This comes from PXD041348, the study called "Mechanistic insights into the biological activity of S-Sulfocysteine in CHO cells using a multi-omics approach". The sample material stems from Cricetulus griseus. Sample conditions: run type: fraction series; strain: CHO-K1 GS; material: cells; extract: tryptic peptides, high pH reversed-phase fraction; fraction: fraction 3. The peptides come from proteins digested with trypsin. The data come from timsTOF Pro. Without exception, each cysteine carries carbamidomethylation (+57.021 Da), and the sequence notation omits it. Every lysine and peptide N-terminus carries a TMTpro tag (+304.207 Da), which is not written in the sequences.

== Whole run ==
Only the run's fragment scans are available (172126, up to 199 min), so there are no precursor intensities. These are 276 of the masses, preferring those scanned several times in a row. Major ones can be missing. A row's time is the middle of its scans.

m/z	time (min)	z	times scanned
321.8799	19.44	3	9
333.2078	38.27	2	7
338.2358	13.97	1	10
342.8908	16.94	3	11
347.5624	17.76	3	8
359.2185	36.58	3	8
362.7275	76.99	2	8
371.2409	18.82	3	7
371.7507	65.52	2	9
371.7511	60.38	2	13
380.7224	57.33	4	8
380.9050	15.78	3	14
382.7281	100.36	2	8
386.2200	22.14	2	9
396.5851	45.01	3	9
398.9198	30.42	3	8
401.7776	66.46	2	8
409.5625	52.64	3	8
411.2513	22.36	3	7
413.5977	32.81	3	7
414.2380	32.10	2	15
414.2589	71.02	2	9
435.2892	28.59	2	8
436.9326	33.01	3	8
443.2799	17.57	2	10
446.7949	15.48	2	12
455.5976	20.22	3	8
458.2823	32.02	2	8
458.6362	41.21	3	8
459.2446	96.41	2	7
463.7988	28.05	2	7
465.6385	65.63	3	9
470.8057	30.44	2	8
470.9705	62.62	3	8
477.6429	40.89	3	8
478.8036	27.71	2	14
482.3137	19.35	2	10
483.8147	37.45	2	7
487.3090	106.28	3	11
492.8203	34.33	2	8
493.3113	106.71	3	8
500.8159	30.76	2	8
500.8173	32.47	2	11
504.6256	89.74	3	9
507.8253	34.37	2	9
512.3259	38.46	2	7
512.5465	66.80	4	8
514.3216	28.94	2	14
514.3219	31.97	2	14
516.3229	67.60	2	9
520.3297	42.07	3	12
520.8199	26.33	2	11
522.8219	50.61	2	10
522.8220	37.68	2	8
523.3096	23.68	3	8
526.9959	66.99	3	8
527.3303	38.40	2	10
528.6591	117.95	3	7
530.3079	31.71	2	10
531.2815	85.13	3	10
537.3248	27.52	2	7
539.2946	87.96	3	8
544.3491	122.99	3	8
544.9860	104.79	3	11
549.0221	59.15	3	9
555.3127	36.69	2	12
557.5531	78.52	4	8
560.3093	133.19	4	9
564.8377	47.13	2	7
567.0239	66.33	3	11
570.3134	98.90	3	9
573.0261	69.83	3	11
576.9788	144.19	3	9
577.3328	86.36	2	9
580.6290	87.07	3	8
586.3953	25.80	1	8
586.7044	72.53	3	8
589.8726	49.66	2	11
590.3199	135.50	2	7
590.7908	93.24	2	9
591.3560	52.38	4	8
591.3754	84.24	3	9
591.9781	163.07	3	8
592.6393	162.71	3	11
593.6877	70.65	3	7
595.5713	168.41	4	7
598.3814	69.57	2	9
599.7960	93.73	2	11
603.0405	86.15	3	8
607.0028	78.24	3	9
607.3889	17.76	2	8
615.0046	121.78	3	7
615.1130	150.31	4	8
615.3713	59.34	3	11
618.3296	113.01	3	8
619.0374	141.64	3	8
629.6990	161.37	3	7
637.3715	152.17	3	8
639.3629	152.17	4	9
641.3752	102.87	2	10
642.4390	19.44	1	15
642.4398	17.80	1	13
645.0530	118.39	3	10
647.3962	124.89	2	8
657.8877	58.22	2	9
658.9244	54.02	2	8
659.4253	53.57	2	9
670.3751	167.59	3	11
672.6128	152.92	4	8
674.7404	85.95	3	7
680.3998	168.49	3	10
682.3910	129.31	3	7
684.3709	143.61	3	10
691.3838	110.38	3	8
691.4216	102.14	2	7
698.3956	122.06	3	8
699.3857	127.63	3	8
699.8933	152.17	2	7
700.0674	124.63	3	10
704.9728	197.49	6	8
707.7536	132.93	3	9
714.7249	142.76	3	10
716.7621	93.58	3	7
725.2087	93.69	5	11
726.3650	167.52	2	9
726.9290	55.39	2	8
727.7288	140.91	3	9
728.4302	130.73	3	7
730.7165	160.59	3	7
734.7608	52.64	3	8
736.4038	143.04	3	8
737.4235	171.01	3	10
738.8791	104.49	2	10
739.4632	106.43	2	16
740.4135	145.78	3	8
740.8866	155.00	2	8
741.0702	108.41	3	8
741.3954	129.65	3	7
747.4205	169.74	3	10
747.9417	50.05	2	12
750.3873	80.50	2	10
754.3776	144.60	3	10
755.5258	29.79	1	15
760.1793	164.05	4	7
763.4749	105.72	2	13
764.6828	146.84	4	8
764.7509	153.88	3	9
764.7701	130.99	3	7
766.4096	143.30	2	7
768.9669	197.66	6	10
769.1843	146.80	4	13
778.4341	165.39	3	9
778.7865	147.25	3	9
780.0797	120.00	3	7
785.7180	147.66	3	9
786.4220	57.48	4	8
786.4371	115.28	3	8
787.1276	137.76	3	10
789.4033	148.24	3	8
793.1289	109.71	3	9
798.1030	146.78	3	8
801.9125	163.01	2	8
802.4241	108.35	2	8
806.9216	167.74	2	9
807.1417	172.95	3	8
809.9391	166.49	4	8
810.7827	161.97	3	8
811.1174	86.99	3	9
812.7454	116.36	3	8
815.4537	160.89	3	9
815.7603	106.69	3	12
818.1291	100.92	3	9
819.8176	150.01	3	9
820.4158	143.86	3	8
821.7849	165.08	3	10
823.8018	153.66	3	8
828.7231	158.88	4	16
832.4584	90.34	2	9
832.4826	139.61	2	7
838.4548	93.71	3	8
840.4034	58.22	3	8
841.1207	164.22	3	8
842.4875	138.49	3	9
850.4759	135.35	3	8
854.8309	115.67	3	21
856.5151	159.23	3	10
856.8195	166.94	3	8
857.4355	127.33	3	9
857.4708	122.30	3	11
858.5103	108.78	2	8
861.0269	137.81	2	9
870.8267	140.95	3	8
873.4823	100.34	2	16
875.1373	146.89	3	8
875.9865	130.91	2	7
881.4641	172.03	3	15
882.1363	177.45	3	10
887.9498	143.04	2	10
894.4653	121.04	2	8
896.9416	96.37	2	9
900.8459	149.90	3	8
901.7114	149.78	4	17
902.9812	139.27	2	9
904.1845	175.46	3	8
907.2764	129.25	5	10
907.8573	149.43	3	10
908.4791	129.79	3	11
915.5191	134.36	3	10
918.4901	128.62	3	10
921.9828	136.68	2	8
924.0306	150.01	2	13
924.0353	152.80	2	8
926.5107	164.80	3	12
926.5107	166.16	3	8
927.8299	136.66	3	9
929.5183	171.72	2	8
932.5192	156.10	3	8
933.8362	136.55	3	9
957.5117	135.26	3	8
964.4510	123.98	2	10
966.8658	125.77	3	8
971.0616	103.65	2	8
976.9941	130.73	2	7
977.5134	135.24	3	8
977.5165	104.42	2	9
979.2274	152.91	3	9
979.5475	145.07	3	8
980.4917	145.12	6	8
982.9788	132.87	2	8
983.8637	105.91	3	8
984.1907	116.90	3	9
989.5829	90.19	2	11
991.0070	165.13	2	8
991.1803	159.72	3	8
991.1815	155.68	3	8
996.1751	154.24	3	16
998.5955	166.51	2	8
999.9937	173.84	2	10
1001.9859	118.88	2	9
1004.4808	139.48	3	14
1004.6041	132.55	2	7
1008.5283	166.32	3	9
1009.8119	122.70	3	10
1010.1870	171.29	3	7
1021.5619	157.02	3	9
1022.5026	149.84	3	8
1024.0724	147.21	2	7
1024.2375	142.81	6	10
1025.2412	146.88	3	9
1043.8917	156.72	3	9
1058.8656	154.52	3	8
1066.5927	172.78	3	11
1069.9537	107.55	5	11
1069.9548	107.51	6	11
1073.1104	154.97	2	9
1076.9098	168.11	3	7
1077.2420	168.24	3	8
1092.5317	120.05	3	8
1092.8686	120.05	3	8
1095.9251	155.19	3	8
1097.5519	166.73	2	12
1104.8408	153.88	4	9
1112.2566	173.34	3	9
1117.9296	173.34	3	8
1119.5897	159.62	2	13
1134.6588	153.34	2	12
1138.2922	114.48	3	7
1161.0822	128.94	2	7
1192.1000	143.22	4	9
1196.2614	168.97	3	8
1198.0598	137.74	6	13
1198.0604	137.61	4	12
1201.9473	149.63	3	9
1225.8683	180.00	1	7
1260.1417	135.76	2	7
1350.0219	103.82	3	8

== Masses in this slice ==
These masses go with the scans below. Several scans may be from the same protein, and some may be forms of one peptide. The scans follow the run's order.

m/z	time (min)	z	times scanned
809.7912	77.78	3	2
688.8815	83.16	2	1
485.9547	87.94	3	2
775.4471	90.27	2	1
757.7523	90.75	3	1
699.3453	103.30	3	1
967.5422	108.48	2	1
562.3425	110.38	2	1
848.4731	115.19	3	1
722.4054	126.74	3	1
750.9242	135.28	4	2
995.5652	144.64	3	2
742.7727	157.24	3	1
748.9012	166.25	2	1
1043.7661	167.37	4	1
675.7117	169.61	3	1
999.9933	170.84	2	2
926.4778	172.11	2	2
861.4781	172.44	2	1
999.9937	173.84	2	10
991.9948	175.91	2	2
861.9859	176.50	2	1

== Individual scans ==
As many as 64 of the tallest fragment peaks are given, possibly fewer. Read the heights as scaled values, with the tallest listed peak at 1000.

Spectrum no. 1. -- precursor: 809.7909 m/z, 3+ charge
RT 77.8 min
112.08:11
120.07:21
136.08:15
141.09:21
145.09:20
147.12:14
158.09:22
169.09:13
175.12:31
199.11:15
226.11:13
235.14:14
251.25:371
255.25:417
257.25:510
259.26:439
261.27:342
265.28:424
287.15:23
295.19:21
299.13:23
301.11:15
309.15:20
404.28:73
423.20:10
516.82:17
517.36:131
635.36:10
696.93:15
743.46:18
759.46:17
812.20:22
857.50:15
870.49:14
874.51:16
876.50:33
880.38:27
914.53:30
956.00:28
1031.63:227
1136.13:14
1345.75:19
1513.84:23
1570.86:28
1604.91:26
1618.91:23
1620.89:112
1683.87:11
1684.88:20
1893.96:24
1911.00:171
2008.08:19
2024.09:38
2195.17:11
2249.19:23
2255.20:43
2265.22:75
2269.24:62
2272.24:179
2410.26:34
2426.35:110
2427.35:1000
Assigned peaks: 158.09 (y1-NH3), 175.12 (y1), 404.28 (b1), 517.36 (b2), 743.46 (b4), 857.50 (b5), 914.53 (b6), 956.00 (y15²⁺), 1031.63 (y6), 1345.75 (y9), 1513.84 (y11), 1570.86 (y12), 1684.88 (y13), 1893.96 (y15-NH3), 1911.00 (y15), 2024.09 (y16), 2427.35 (precursor)
Matches:
1) VIPENGPAAQDPNNVKR - 0.99
Source protein: 2-oxoglutarate dehydrogenase complex component E1 (H671_1g1694, A0A061IPE2)

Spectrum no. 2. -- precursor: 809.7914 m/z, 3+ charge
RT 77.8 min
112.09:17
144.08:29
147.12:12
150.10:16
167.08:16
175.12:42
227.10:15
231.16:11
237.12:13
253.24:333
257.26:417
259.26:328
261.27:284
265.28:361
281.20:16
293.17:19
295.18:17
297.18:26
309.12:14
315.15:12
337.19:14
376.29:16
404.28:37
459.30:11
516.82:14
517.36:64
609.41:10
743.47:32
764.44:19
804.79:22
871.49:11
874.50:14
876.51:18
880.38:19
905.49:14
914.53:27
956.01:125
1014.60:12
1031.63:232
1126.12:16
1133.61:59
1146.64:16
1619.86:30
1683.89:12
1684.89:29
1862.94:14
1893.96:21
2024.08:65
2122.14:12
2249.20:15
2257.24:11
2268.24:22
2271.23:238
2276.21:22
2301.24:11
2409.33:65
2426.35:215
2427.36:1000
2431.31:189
The same precursor as scan 1 and at about the same time. Recurring here: scan 1's b2, b4, b6, y1, y6, y13, y15²⁺ and y16.
Assigned peaks: 112.09 (imm R-NH3), 175.12 (y1), 376.29 (a1), 404.28 (b1), 517.36 (b2), 743.47 (b4), 914.53 (b6), 956.01 (y15²⁺), 1014.60 (y6-NH3), 1031.63 (y6), 1146.64 (y7), 1684.89 (y13), 1893.96 (y15-NH3), 2024.08 (y16), 2427.36 (precursor)
Matches:
1) VIPENGPAAQDPNNVKR - 0.90
Source protein: 2-oxoglutarate dehydrogenase complex component E1 (H671_1g1694, A0A061IPE2)

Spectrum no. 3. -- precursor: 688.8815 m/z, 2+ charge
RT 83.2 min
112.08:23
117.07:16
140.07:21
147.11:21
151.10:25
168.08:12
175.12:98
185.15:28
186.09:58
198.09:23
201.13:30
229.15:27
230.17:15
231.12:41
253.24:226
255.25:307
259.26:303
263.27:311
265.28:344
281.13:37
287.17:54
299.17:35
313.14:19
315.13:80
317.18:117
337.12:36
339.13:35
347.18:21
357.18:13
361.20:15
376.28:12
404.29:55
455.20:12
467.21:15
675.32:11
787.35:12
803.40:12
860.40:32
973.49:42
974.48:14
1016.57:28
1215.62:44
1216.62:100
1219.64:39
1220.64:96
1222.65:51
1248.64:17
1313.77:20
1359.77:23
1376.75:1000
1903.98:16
Assigned peaks: 112.08 (imm R-NH3), 175.12 (y1), 361.20 (y2), 404.29 (b1), 675.32 (y5), 860.40 (y7), 973.49 (y8), 1016.57 (b7), 1376.75 (precursor)
Matches:
1) VLGQGQEWR - 0.90
Source protein: Procollagen-lysine,2-oxoglutarate 5-dioxygenase 2 (Plod2, A0A8C2N5H0)

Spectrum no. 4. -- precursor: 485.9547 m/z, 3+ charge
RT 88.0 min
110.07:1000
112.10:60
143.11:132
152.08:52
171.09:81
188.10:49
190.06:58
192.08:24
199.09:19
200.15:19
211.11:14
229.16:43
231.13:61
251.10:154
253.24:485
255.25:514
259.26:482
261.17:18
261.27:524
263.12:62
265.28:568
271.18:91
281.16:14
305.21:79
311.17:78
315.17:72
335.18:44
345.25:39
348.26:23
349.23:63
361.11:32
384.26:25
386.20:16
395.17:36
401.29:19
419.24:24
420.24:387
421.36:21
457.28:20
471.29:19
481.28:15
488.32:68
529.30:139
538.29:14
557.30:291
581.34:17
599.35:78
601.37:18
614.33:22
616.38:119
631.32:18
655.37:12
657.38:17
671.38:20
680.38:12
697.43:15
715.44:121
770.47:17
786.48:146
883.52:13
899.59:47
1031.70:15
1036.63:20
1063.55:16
Assigned peaks: 110.07 (imm H), 271.18 (y2-NH3), 315.17 (internal VQS), 384.26 (y3-NH3), 401.29 (y3), 420.24 (b1), 471.29 (y4-NH3), 488.32 (y4), 529.30 (a2), 557.30 (b2), 599.35 (y5-NH3), 616.38 (y5), 697.43 (y6-H2O), 715.44 (y6), 786.48 (y7), 1036.63 (y9)
Matches:
1) DHLAVQSLIR - 0.99
Source protein: 2-oxoglutarate dehydrogenase complex component E1 (H671_1g1694, A0A061IPE2)

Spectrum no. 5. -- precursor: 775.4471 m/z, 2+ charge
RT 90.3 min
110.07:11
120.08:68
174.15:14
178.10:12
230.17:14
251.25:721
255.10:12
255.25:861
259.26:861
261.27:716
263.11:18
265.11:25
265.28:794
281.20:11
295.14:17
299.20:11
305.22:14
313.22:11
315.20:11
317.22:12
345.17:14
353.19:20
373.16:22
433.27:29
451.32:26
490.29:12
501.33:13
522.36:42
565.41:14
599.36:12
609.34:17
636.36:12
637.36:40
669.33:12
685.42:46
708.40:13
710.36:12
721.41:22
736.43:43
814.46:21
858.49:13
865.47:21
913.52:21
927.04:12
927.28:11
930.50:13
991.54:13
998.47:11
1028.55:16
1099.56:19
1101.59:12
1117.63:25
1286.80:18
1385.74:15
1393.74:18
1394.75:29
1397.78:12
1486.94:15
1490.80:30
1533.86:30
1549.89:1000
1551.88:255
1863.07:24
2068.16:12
Assigned peaks: 120.08 (imm F), 433.27 (b1), 451.32 (y1), 490.29 (b2), 522.36 (y2), 637.36 (b3), 685.42 (y3), 736.43 (b4), 814.46 (y4), 865.47 (b5), 913.52 (y5), 1028.55 (b6), 1099.56 (b7), 1117.63 (y7), 1549.89 (precursor)
Matches:
1) QGFVEYAK - 0.90
Source protein: Large ribosomal subunit protein uL10m (H671_7g18574, A0A061HWA5)

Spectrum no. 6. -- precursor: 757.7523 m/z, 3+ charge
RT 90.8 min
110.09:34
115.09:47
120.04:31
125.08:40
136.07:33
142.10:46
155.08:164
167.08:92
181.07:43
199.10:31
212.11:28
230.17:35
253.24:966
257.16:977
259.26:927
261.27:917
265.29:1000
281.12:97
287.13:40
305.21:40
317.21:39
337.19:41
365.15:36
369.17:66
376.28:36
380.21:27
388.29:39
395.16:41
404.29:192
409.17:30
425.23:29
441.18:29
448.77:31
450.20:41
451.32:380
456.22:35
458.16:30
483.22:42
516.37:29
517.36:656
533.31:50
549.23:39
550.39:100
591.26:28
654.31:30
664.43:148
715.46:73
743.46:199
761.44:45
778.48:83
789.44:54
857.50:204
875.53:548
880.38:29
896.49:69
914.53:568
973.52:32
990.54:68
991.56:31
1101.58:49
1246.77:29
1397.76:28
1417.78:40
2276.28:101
Against scan 1, the neutral mass is about 156.12 Da lighter. The peaks in common include scan 1's b1, b2, b4, b5 and b6. Moved by the same mass: scan 1's y6 to 875.53 (y5 here).
Assigned peaks: 305.21 (whole tag), 404.29 (b1), 451.32 (y1), 483.22 (internal PAAQD), 517.36 (b2), 550.39 (y2), 664.43 (y3), 715.46 (a4), 743.46 (b4), 761.44 (y4-NH3), 778.48 (y4), 857.50 (b5), 875.53 (y5), 914.53 (b6), 973.52 (y6-NH3), 990.54 (y6), 1101.58 (y7-NH3)
Matches:
1) VIPENGPAAQDPNNVK - 0.99
Source protein: 2-oxoglutarate dehydrogenase complex component E1 (H671_1g1694, A0A061IPE2)

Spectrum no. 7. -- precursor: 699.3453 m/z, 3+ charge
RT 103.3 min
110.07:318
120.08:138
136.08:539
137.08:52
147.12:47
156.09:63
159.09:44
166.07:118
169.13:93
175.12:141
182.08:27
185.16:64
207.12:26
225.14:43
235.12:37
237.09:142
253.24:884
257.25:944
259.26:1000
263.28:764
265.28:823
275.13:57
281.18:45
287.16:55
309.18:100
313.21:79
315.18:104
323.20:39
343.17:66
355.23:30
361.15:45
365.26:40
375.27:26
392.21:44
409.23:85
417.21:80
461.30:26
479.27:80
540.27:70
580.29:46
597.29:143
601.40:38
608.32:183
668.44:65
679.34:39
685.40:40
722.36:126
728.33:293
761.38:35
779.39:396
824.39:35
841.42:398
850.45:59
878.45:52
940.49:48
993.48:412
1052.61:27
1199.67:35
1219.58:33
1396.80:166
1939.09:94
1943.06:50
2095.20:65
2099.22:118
Assigned peaks: 110.07 (imm H), 136.08 (imm Y), 175.12 (y1), 392.21 (y3-NH3), 409.23 (y3), 479.27 (b2), 540.27 (y4), 597.29 (y5), 608.32 (b3), 722.36 (b4), 728.33 (y6), 761.38 (b5-H2O), 779.39 (b5), 824.39 (y7-NH3), 841.42 (y7), 850.45 (a6), 878.45 (b6), 940.49 (y8), 993.48 (b7)
Matches:
1) SSENGVDYVIMGMPHR - 0.99
Source protein: 2-oxoglutarate dehydrogenase complex component E1 (H671_1g1694, A0A061IPE2)

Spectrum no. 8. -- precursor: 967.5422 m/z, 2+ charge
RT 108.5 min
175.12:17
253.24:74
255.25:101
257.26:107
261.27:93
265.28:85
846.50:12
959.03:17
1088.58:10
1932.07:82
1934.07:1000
Assigned peaks: 846.50 (b5), 959.03 (precursor-NH3²⁺), 1088.58 (y9), 1934.07 (precursor)
Matches:
1) QVSNLPQANYNLLR - 0.60
Source protein: Rho GTPase-activating protein 22 isoform X1 (Arhgap22, A0A9J7F2J7), if the peptide is right

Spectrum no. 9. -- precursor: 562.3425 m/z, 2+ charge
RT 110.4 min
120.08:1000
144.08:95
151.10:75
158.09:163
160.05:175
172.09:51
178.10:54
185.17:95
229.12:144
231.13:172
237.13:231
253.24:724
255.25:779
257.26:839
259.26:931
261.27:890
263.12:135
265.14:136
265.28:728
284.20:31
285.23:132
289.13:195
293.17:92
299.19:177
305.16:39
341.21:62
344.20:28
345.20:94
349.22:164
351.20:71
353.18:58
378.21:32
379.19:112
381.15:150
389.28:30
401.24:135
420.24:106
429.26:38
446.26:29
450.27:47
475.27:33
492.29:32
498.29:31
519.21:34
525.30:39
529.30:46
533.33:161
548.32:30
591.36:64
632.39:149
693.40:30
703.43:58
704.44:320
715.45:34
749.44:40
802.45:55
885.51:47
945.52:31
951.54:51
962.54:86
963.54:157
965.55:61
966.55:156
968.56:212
Assigned peaks: 120.08 (imm F), 305.16 (y2-NH3), 420.24 (b1), 475.27 (y4-NH3), 492.29 (y4), 533.33 (b2), 591.36 (y5), 632.39 (b3), 703.43 (b4), 704.44 (y6)
Matches:
1) DIVAVFR - 0.95
Source protein: Large ribosomal subunit protein uL10m (H671_7g18574, A0A061HWA5)

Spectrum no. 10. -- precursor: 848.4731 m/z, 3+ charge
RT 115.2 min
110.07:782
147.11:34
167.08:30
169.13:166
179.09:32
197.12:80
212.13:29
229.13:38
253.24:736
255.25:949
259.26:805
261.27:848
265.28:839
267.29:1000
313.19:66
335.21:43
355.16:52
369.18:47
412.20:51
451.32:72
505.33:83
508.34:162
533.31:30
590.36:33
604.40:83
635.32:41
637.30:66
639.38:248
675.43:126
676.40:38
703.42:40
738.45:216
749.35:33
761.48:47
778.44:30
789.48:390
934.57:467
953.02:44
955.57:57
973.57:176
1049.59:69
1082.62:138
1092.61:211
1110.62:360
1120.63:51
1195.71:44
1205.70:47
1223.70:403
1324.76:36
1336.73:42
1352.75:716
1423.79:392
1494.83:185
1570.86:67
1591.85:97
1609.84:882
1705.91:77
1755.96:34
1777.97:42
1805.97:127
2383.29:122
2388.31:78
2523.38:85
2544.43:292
Assigned peaks: 110.07 (imm H), 355.16 (internal AADP), 451.32 (y1), 505.33 (b2), 508.34 (y2), 604.40 (b3), 635.32 (internal PSHLEA), 639.38 (y3), 675.43 (b4), 738.45 (y4), 761.48 (a5), 789.48 (b5), 934.57 (y6), 953.02 (b16²⁺), 973.57 (b7), 1049.59 (y7), 1082.62 (a8), 1092.61 (b8-H2O), 1110.62 (b8), 1120.63 (y8), 1195.71 (a9), 1205.70 (b9-H2O), 1223.70 (b9), 1324.76 (a10), 1352.75 (b10), 1423.79 (b11), 1494.83 (b12), 1570.86 (y12), 1591.85 (b13-H2O), 1609.84 (b13), 1777.97 (a15), 1805.97 (b15)
Matches:
1) SLVANPSHLEAADPVVMGK - 0.99
Source protein: 2-oxoglutarate dehydrogenase complex component E1 (H671_1g1694, A0A061IPE2)

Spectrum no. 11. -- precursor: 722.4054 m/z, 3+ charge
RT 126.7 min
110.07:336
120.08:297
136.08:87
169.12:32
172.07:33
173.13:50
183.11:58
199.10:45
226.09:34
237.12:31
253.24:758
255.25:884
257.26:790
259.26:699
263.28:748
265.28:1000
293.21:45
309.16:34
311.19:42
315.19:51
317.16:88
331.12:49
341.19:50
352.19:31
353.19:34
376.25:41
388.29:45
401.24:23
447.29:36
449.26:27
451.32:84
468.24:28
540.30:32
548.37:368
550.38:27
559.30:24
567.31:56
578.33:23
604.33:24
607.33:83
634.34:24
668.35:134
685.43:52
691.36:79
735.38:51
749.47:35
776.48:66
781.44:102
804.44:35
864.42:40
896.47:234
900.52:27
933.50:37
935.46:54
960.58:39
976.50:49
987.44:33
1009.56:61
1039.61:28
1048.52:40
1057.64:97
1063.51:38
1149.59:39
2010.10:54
Assigned peaks: 110.07 (imm H), 120.08 (imm F), 451.32 (y1), 548.37 (y2), 567.31 (b2), 668.35 (b3), 685.43 (y3), 781.44 (b4), 896.47 (b5), 1009.56 (b6), 1149.59 (b8-H2O)
Matches:
1) FDTIDLSAVDVHPK - 0.99
Source protein: Procollagen-lysine,2-oxoglutarate 5-dioxygenase 2 (Plod2, A0A8C2N5H0)

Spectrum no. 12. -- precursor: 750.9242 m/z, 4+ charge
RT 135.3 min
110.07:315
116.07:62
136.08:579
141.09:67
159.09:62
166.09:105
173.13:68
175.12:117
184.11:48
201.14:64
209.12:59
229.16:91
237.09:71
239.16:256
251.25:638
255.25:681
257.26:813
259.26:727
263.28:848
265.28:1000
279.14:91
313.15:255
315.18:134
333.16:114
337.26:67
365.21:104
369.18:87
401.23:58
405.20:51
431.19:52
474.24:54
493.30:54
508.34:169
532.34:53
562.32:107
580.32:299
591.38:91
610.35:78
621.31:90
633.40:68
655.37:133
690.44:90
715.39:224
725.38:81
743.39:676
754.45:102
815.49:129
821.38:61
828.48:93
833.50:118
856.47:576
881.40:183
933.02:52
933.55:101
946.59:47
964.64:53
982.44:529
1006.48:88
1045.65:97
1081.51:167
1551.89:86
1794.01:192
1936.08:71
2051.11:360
Assigned peaks: 110.07 (imm H), 508.34 (y2), 532.34 (b2), 591.38 (y3-CH4SO), 633.40 (b3), 655.37 (y3), 754.45 (y4), 815.49 (b5-H2O), 833.50 (b5), 933.02 (b15²⁺), 933.55 (y6-NH3), 946.59 (b6), 1045.65 (b7), 1551.89 (b12), 1794.01 (b14), 1936.08 (b16), 2051.11 (b17)
Matches:
1) NITLSLVANPSHLEAADPVVM[Oxidation]GK - 0.99
Source protein: 2-oxoglutarate dehydrogenase complex component E1 (H671_1g1694, A0A061IPE2)

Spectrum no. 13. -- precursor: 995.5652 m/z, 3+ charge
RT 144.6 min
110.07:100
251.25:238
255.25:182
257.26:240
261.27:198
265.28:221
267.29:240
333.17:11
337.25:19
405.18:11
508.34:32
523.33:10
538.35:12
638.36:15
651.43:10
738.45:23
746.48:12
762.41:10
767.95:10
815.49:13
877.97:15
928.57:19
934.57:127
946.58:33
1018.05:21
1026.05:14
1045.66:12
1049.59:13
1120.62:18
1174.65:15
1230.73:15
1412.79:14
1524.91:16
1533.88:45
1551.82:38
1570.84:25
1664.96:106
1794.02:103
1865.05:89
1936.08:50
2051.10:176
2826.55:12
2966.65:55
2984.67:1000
Relative to scan 12, the neutral mass is about 15.99 Da lighter. The peaks in common include that scan's b6, b7, b14, b16, b17 and y2. Moved by the same mass: that scan's y4 to 738.45.
Assigned peaks: 110.07 (imm H), 508.34 (y2), 738.45 (y4), 746.48 (b4), 767.95 (b12-NH3²⁺), 815.49 (b5-H2O), 877.97 (y14²⁺), 928.57 (b6-H2O), 934.57 (y6), 946.58 (b6), 1026.05 (b17²⁺), 1045.66 (b7), 1049.59 (y7), 1120.62 (y8), 1174.65 (y9-NH3), 1230.73 (b9), 1533.88 (b12-H2O), 1570.84 (y12), 1664.96 (b13), 1794.02 (b14), 1865.05 (b15), 1936.08 (b16), 2051.10 (b17), 2984.67 (precursor)
Matches:
1) NITLSLVANPSHLEAADPVVMGK - 0.99
Source protein: 2-oxoglutarate dehydrogenase complex component E1 (H671_1g1694, A0A061IPE2)

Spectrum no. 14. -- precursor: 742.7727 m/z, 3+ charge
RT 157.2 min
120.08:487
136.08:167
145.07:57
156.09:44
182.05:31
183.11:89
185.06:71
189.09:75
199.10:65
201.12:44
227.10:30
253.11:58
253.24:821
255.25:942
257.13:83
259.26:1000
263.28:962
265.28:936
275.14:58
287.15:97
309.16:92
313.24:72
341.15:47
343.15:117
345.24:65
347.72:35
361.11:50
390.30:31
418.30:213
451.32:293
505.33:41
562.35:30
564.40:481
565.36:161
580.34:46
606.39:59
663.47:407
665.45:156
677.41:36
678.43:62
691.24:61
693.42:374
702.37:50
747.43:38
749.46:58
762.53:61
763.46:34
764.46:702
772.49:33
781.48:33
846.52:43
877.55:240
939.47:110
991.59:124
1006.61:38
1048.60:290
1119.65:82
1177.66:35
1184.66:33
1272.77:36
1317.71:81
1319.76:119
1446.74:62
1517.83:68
Assigned peaks: 120.08 (imm F), 390.30 (a1), 418.30 (b1), 451.32 (y1), 564.40 (y2), 565.36 (b2), 663.47 (y3), 693.42 (b3), 747.43 (b4-NH3), 762.53 (y4), 764.46 (b4), 877.55 (b5), 991.59 (b6), 1006.61 (y6), 1048.60 (b7), 1119.65 (b8), 1317.71 (b10-H2O), 1446.74 (b11-H2O)
Matches:
1) IFQALNGATDEVVLK - 0.99
Source protein: Procollagen-lysine,2-oxoglutarate 5-dioxygenase 2 (Plod2, A0A8C2N5H0)

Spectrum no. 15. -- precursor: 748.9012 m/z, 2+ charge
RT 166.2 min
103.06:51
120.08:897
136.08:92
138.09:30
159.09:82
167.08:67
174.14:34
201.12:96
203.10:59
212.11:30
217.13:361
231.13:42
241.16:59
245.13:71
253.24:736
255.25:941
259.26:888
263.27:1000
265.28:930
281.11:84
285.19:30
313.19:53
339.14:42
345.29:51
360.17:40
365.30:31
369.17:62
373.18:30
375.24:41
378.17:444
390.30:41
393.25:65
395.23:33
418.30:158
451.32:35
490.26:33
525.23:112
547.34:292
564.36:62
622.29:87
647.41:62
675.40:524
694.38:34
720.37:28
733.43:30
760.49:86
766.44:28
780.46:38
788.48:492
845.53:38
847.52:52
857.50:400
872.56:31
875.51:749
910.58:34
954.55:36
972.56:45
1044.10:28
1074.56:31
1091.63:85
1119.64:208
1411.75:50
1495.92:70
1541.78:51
Assigned peaks: 120.08 (imm F), 281.11 (y2), 378.17 (y3), 390.30 (a1), 418.30 (b1), 525.23 (y4), 547.34 (b2), 622.29 (y5), 647.41 (a3), 675.40 (b3), 760.49 (a4), 788.48 (b4), 847.52 (a5), 857.50 (b5-H2O), 875.51 (b5), 954.55 (b6-H2O), 972.56 (b6), 1091.63 (a7), 1119.64 (b7)
Matches:
1) IEQLSPFPFD - 0.70
2) LEQISPFPFD - 0.30
Leucine and isoleucine cannot be told apart here.
Source protein: 2-oxoglutarate dehydrogenase complex component E1 (H671_1g1694, A0A061IPE2)

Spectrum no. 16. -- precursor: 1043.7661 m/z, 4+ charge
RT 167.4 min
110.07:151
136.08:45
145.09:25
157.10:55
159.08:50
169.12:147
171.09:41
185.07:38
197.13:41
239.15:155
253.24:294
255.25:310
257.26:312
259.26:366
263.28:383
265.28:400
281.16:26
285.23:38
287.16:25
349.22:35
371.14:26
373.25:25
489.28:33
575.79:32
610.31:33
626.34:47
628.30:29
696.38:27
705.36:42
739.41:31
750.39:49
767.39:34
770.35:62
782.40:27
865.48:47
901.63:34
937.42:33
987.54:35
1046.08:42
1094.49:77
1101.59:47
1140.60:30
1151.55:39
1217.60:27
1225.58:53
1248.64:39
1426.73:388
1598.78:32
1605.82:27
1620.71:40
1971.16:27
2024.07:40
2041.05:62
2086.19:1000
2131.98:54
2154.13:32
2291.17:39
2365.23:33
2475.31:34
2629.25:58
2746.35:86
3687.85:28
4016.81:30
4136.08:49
Assigned peaks: 110.07 (imm H), 489.28 (y5), 610.31 (b3), 626.34 (y6), 705.36 (y13-NH3²⁺), 739.41 (y7), 770.35 (b4), 987.54 (y9), 1094.49 (b8-H2O), 1101.59 (y10), 1225.58 (b9), 1426.73 (y13), 2041.05 (y20), 2154.13 (y21), 2291.17 (y22), 2475.31 (y24), 2629.25 (b23-H2O), 2746.35 (b24)
Matches:
1) SMSCPSTGLEEDVLAHIGNVASSVPVENFTIHGGLSR - 0.90
Source protein: 2-oxoglutarate dehydrogenase complex component E1 (H671_1g1694, A0A061IPE2)

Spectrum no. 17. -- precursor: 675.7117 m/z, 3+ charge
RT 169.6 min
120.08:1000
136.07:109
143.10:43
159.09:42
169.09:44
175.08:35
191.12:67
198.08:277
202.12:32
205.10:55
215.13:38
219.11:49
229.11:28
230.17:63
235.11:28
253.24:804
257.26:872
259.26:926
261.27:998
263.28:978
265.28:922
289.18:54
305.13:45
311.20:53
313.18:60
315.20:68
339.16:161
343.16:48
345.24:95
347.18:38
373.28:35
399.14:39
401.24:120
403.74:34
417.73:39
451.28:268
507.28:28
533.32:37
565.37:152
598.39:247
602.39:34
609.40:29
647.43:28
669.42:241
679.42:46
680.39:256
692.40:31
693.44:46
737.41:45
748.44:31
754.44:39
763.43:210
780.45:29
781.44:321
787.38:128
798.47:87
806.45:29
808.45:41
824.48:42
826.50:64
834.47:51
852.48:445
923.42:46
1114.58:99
Assigned peaks: 120.08 (imm F), 565.37 (b2), 598.39 (y2), 669.42 (y3), 680.39 (b3), 763.43 (b4-H2O), 780.45 (y4-H2O), 781.44 (b4), 798.47 (y4), 834.47 (b5-H2O), 852.48 (b5), 1114.58 (b7)
Matches:
1) FLDTAFDLEAFK - 0.99
Source protein: 2-oxoglutarate dehydrogenase complex component E1 (H671_1g1694, A0A061IPE2)

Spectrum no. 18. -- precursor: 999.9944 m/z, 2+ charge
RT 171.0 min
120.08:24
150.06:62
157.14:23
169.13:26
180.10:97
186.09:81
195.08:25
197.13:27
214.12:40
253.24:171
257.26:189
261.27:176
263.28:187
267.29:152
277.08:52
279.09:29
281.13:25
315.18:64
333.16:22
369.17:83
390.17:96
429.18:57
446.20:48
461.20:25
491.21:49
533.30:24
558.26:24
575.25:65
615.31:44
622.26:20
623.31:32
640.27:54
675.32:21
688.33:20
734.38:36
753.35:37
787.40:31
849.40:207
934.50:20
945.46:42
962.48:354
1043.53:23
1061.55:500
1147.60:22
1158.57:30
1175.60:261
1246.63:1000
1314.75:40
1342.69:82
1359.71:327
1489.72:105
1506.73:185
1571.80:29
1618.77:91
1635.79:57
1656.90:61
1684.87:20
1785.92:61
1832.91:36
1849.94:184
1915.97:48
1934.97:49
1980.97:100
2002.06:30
Assigned peaks: 150.06 (y1), 186.09 (internal NA), 214.12 (internal VN), 277.08 (internal M[Oxidation]E), 390.17 (internal IM[Oxidation]E), 446.20 (internal NAIM[Oxidation]), 491.21 (internal M[Oxidation]ELT), 533.30 (b2), 622.26 (y5-H2O), 640.27 (y5), 734.38 (b4), 753.35 (y6), 849.40 (b5), 945.46 (b6-NH3), 962.48 (b6), 1043.53 (b7-H2O), 1061.55 (b7), 1147.60 (a8), 1158.57 (b8-NH3), 1175.60 (b8), 1246.63 (b9), 1342.69 (b10-NH3), 1359.71 (b10), 1489.72 (b11-NH3), 1571.80 (b12-CH4SO), 1618.77 (b12-NH3), 1635.79 (b12), 1684.87 (b13-CH4SO), 1785.92 (b14-CH4SO), 1832.91 (b14-NH3), 1849.94 (b14)
Matches:
1) NNSNDIVNAIM[Oxidation]ELTM - 0.99
Source protein: Nascent polypeptide-associated complex subunit alpha (LOC100762735, A0A8C2QLF0)

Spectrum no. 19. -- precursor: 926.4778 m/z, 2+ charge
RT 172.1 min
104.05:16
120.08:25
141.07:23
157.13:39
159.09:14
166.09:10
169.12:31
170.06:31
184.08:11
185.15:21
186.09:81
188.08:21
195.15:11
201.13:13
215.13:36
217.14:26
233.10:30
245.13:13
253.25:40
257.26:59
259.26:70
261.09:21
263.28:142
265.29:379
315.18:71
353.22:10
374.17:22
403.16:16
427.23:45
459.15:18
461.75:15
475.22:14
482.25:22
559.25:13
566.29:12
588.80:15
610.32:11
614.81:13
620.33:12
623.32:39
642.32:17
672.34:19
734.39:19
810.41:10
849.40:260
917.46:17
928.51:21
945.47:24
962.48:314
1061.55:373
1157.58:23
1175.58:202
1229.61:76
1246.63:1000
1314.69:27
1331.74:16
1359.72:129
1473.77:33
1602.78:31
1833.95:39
Against scan 18, the neutral mass is about 147.03 Da lighter. The peaks in common include that scan's b5, b6, b7, b9 and b10.
Assigned peaks: 104.05 (imm M), 261.09 (internal ME), 374.17 (internal IME), 475.22 (y4-H2O), 620.33 (b3), 849.40 (b5), 917.46 (precursor-H2O²⁺), 945.47 (b6-NH3), 962.48 (b6), 1061.55 (b7), 1157.58 (b8-H2O), 1229.61 (b9-NH3), 1246.63 (b9), 1359.72 (b10), 1602.78 (b12-NH3)
Matches:
1) NNSNDIVNAIMELT - 0.99
Source protein: Nascent polypeptide-associated complex subunit alpha (LOC100762735, A0A8C2QLF0)

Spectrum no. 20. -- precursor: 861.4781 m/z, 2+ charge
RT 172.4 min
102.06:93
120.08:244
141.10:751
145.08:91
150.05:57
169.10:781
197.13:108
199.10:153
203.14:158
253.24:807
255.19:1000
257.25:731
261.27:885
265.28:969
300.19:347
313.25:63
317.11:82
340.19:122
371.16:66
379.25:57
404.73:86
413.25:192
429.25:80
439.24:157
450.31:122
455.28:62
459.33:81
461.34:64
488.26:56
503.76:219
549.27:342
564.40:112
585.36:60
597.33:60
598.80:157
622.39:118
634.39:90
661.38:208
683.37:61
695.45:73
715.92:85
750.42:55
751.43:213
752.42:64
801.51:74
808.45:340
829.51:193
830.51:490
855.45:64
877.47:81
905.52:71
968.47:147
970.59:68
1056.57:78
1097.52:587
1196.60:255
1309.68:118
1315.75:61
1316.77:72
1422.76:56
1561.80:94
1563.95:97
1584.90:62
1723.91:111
Assigned peaks: 102.06 (imm E), 120.08 (imm F), 203.14 (y2), 300.19 (y3), 622.39 (b3), 751.43 (b4), 808.45 (b5), 968.47 (b6), 1097.52 (b7), 1196.60 (b8), 1309.68 (b9), 1422.76 (b10)
Matches:
1) FGLEGCEVLIPAL - 0.99
Source protein: 2-oxoglutarate dehydrogenase complex component E1 (H671_1g1694, A0A061IPE2)

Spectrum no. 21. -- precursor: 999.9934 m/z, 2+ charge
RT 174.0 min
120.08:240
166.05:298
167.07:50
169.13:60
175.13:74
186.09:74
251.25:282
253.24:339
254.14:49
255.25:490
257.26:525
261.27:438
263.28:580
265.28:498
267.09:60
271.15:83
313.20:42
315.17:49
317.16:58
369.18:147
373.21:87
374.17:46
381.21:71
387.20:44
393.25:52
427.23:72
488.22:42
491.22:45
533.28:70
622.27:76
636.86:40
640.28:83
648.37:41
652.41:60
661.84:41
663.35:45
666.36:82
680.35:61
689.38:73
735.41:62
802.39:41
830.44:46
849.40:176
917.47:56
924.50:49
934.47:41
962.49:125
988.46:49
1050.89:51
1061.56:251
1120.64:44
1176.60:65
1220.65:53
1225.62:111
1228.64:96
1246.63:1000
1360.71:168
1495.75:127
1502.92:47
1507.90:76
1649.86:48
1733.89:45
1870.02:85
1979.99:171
Same precursor as scan 18, but 3 min later. A modification may sit on another residue here, which would move the fragments between the two sites. Shared peaks include that scan's b5, b6, b7, b9 and y5.
Assigned peaks: 166.05 (y1), 491.22 (y4-H2O), 622.27 (y5-H2O), 640.28 (y5), 849.40 (b5), 962.49 (b6), 1061.56 (b7), 1228.64 (b9-H2O), 1246.63 (b9)
Matches:
1) NNSNDIVNAIMELTM[Oxidation] - 0.90
Source protein: Nascent polypeptide-associated complex subunit alpha (LOC100762735, A0A8C2QLF0)

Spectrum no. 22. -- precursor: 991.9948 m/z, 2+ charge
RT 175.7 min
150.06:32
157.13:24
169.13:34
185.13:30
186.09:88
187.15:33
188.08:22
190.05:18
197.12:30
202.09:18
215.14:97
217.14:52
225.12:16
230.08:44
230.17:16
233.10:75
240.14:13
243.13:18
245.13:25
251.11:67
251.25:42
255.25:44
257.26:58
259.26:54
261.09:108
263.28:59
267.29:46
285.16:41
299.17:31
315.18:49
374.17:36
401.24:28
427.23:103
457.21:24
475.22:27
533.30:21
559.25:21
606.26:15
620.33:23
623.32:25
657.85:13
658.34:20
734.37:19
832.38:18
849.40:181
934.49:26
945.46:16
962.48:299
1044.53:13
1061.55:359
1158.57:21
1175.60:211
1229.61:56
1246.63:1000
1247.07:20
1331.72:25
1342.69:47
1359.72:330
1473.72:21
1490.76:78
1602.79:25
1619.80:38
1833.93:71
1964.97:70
Compared with scan 21, the neutral mass is about 16.00 Da lighter. The peaks in common include scan 21's b5, b6, b7 and b9. Moved by the same mass: that scan's y1 to 150.06.
Assigned peaks: 150.06 (y1), 186.09 (internal NA), 215.14 (internal LT), 217.14 (internal IM-CO), 225.12 (internal EL-H2O), 230.08 (internal ND), 233.10 (y2-H2O), 243.13 (internal EL), 245.13 (internal IM), 251.11 (y2), 261.09 (internal ME), 285.16 (internal VNA), 299.17 (internal NAI), 374.17 (internal IME), 475.22 (y4-H2O), 533.30 (b2), 606.26 (y5-H2O), 620.33 (b3), 734.37 (b4), 832.38 (b5-NH3), 849.40 (b5), 934.49 (a6), 945.46 (b6-NH3), 962.48 (b6), 1044.53 (b7-NH3), 1061.55 (b7), 1158.57 (b8-NH3), 1175.60 (b8), 1229.61 (b9-NH3), 1246.63 (b9), 1331.72 (a10), 1342.69 (b10-NH3), 1359.72 (b10), 1473.72 (b11-NH3), 1490.76 (b11), 1602.79 (b12-NH3), 1619.80 (b12), 1833.93 (b14)
Matches:
1) NNSNDIVNAIMELTM - 0.99
Source protein: Nascent polypeptide-associated complex subunit alpha (LOC100762735, A0A8C2QLF0)

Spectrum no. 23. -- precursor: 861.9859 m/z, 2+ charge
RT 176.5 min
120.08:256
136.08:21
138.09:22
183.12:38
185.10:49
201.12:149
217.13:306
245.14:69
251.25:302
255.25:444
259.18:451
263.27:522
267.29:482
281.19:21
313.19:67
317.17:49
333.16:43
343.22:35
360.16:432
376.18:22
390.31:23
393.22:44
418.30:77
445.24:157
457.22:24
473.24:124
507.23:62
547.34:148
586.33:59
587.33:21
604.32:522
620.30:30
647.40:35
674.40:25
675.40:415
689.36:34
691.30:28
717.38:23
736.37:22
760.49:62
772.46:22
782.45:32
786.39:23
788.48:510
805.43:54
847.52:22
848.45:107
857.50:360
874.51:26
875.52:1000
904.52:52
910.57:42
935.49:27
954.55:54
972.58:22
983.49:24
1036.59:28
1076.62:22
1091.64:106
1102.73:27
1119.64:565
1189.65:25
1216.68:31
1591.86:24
Assigned peaks: 120.08 (imm F), 201.12 (internal LS), 360.16 (internal PFD), 376.18 (internal FDL), 418.30 (b1), 445.24 (internal LSPF), 473.24 (internal PFDL), 547.34 (b2), 647.40 (a3), 675.40 (b3), 760.49 (a4), 788.48 (b4), 847.52 (a5), 848.45 (y7), 857.50 (b5-H2O), 875.52 (b5), 935.49 (y8), 954.55 (b6-H2O), 1091.64 (a7), 1119.64 (b7), 1216.68 (b8), 1591.86 (b11)
Matches:
1) IEQLSPFPFDLL - 0.70
2) LEQISPFPFDLI - 0.30
Leucine and isoleucine cannot be told apart here.
Source protein: 2-oxoglutarate dehydrogenase complex component E1 (H671_1g1694, A0A061IPE2)

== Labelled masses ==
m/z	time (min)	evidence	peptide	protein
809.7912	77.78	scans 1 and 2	VIPENGPAAQDPNNVKR	2-oxoglutarate dehydrogenase complex component E1 (A0A061IPE2)
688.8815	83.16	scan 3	VLGQGQEWR	Plod2
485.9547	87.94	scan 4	DHLAVQSLIR	2-oxoglutarate dehydrogenase complex component E1 (A0A061IPE2)
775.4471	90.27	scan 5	QGFVEYAK	Large ribosomal subunit protein uL10m (A0A061HWA5)
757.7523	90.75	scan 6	VIPENGPAAQDPNNVK	2-oxoglutarate dehydrogenase complex component E1 (A0A061IPE2)
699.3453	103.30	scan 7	SSENGVDYVIMGMPHR	2-oxoglutarate dehydrogenase complex component E1 (A0A061IPE2)
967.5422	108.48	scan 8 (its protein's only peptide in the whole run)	QVSNLPQANYNLLR (uncertain)	Arhgap22, if the peptide is right (rests on one peptide)
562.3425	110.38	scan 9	DIVAVFR	Large ribosomal subunit protein uL10m (A0A061HWA5)
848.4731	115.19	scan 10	SLVANPSHLEAADPVVMGK	2-oxoglutarate dehydrogenase complex component E1 (A0A061IPE2)
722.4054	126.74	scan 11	FDTIDLSAVDVHPK	Plod2
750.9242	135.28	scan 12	NITLSLVANPSHLEAADPVVM[Oxidation]GK	2-oxoglutarate dehydrogenase complex component E1 (A0A061IPE2)
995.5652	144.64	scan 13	NITLSLVANPSHLEAADPVVMGK	2-oxoglutarate dehydrogenase complex component E1 (A0A061IPE2)
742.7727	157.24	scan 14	IFQALNGATDEVVLK	Plod2
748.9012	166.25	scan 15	IEQLSPFPFD (I or L uncertain)	2-oxoglutarate dehydrogenase complex component E1 (A0A061IPE2)
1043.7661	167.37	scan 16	SMSCPSTGLEEDVLAHIGNVASSVPVENFTIHGGLSR	2-oxoglutarate dehydrogenase complex component E1 (A0A061IPE2)
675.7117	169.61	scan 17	FLDTAFDLEAFK	2-oxoglutarate dehydrogenase complex component E1 (A0A061IPE2)
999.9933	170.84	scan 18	NNSNDIVNAIM[Oxidation]ELTM	Nascent polypeptide-associated complex subunit alpha (A0A8C2QLF0)
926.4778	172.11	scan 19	NNSNDIVNAIMELT	Nascent polypeptide-associated complex subunit alpha (A0A8C2QLF0)
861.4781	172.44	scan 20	FGLEGCEVLIPAL	2-oxoglutarate dehydrogenase complex component E1 (A0A061IPE2)
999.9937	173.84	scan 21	NNSNDIVNAIMELTM[Oxidation]	Nascent polypeptide-associated complex subunit alpha (A0A8C2QLF0)
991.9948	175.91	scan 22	NNSNDIVNAIMELTM	Nascent polypeptide-associated complex subunit alpha (A0A8C2QLF0)
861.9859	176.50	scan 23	IEQLSPFPFDLL (I or L uncertain)	2-oxoglutarate dehydrogenase complex component E1 (A0A061IPE2)

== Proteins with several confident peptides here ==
- Scans 1, 2, 4, 6, 7, 10, 12, 13, 15, 16, 17, 20 and 23: 11 peptides of 2-oxoglutarate dehydrogenase complex component E1 (H671_1g1694, A0A061IPE2). These scans cover residues 126-135, 307-319, 326-341, 394-416, 630-666, 913-929, 959-970 and 1038-1049 of its 1052 residues.
- Scans 3, 11 and 14: 3 peptides of Procollagen-lysine,2-oxoglutarate 5-dioxygenase 2 (Plod2, A0A8C2N5H0). These scans cover residues 73-81, 223-237 and 289-302 of its 763 residues.
- Scans 5 and 9: 2 peptides of Large ribosomal subunit protein uL10m (H671_7g18574, A0A061HWA5). These scans cover residues 346-352 and 450-457 of its 523 residues.
- Scans 18, 19, 21 and 22: 2 peptides of Nascent polypeptide-associated complex subunit alpha (LOC100762735, A0A8C2QLF0). These scans cover residues 201-215 of its 215 residues.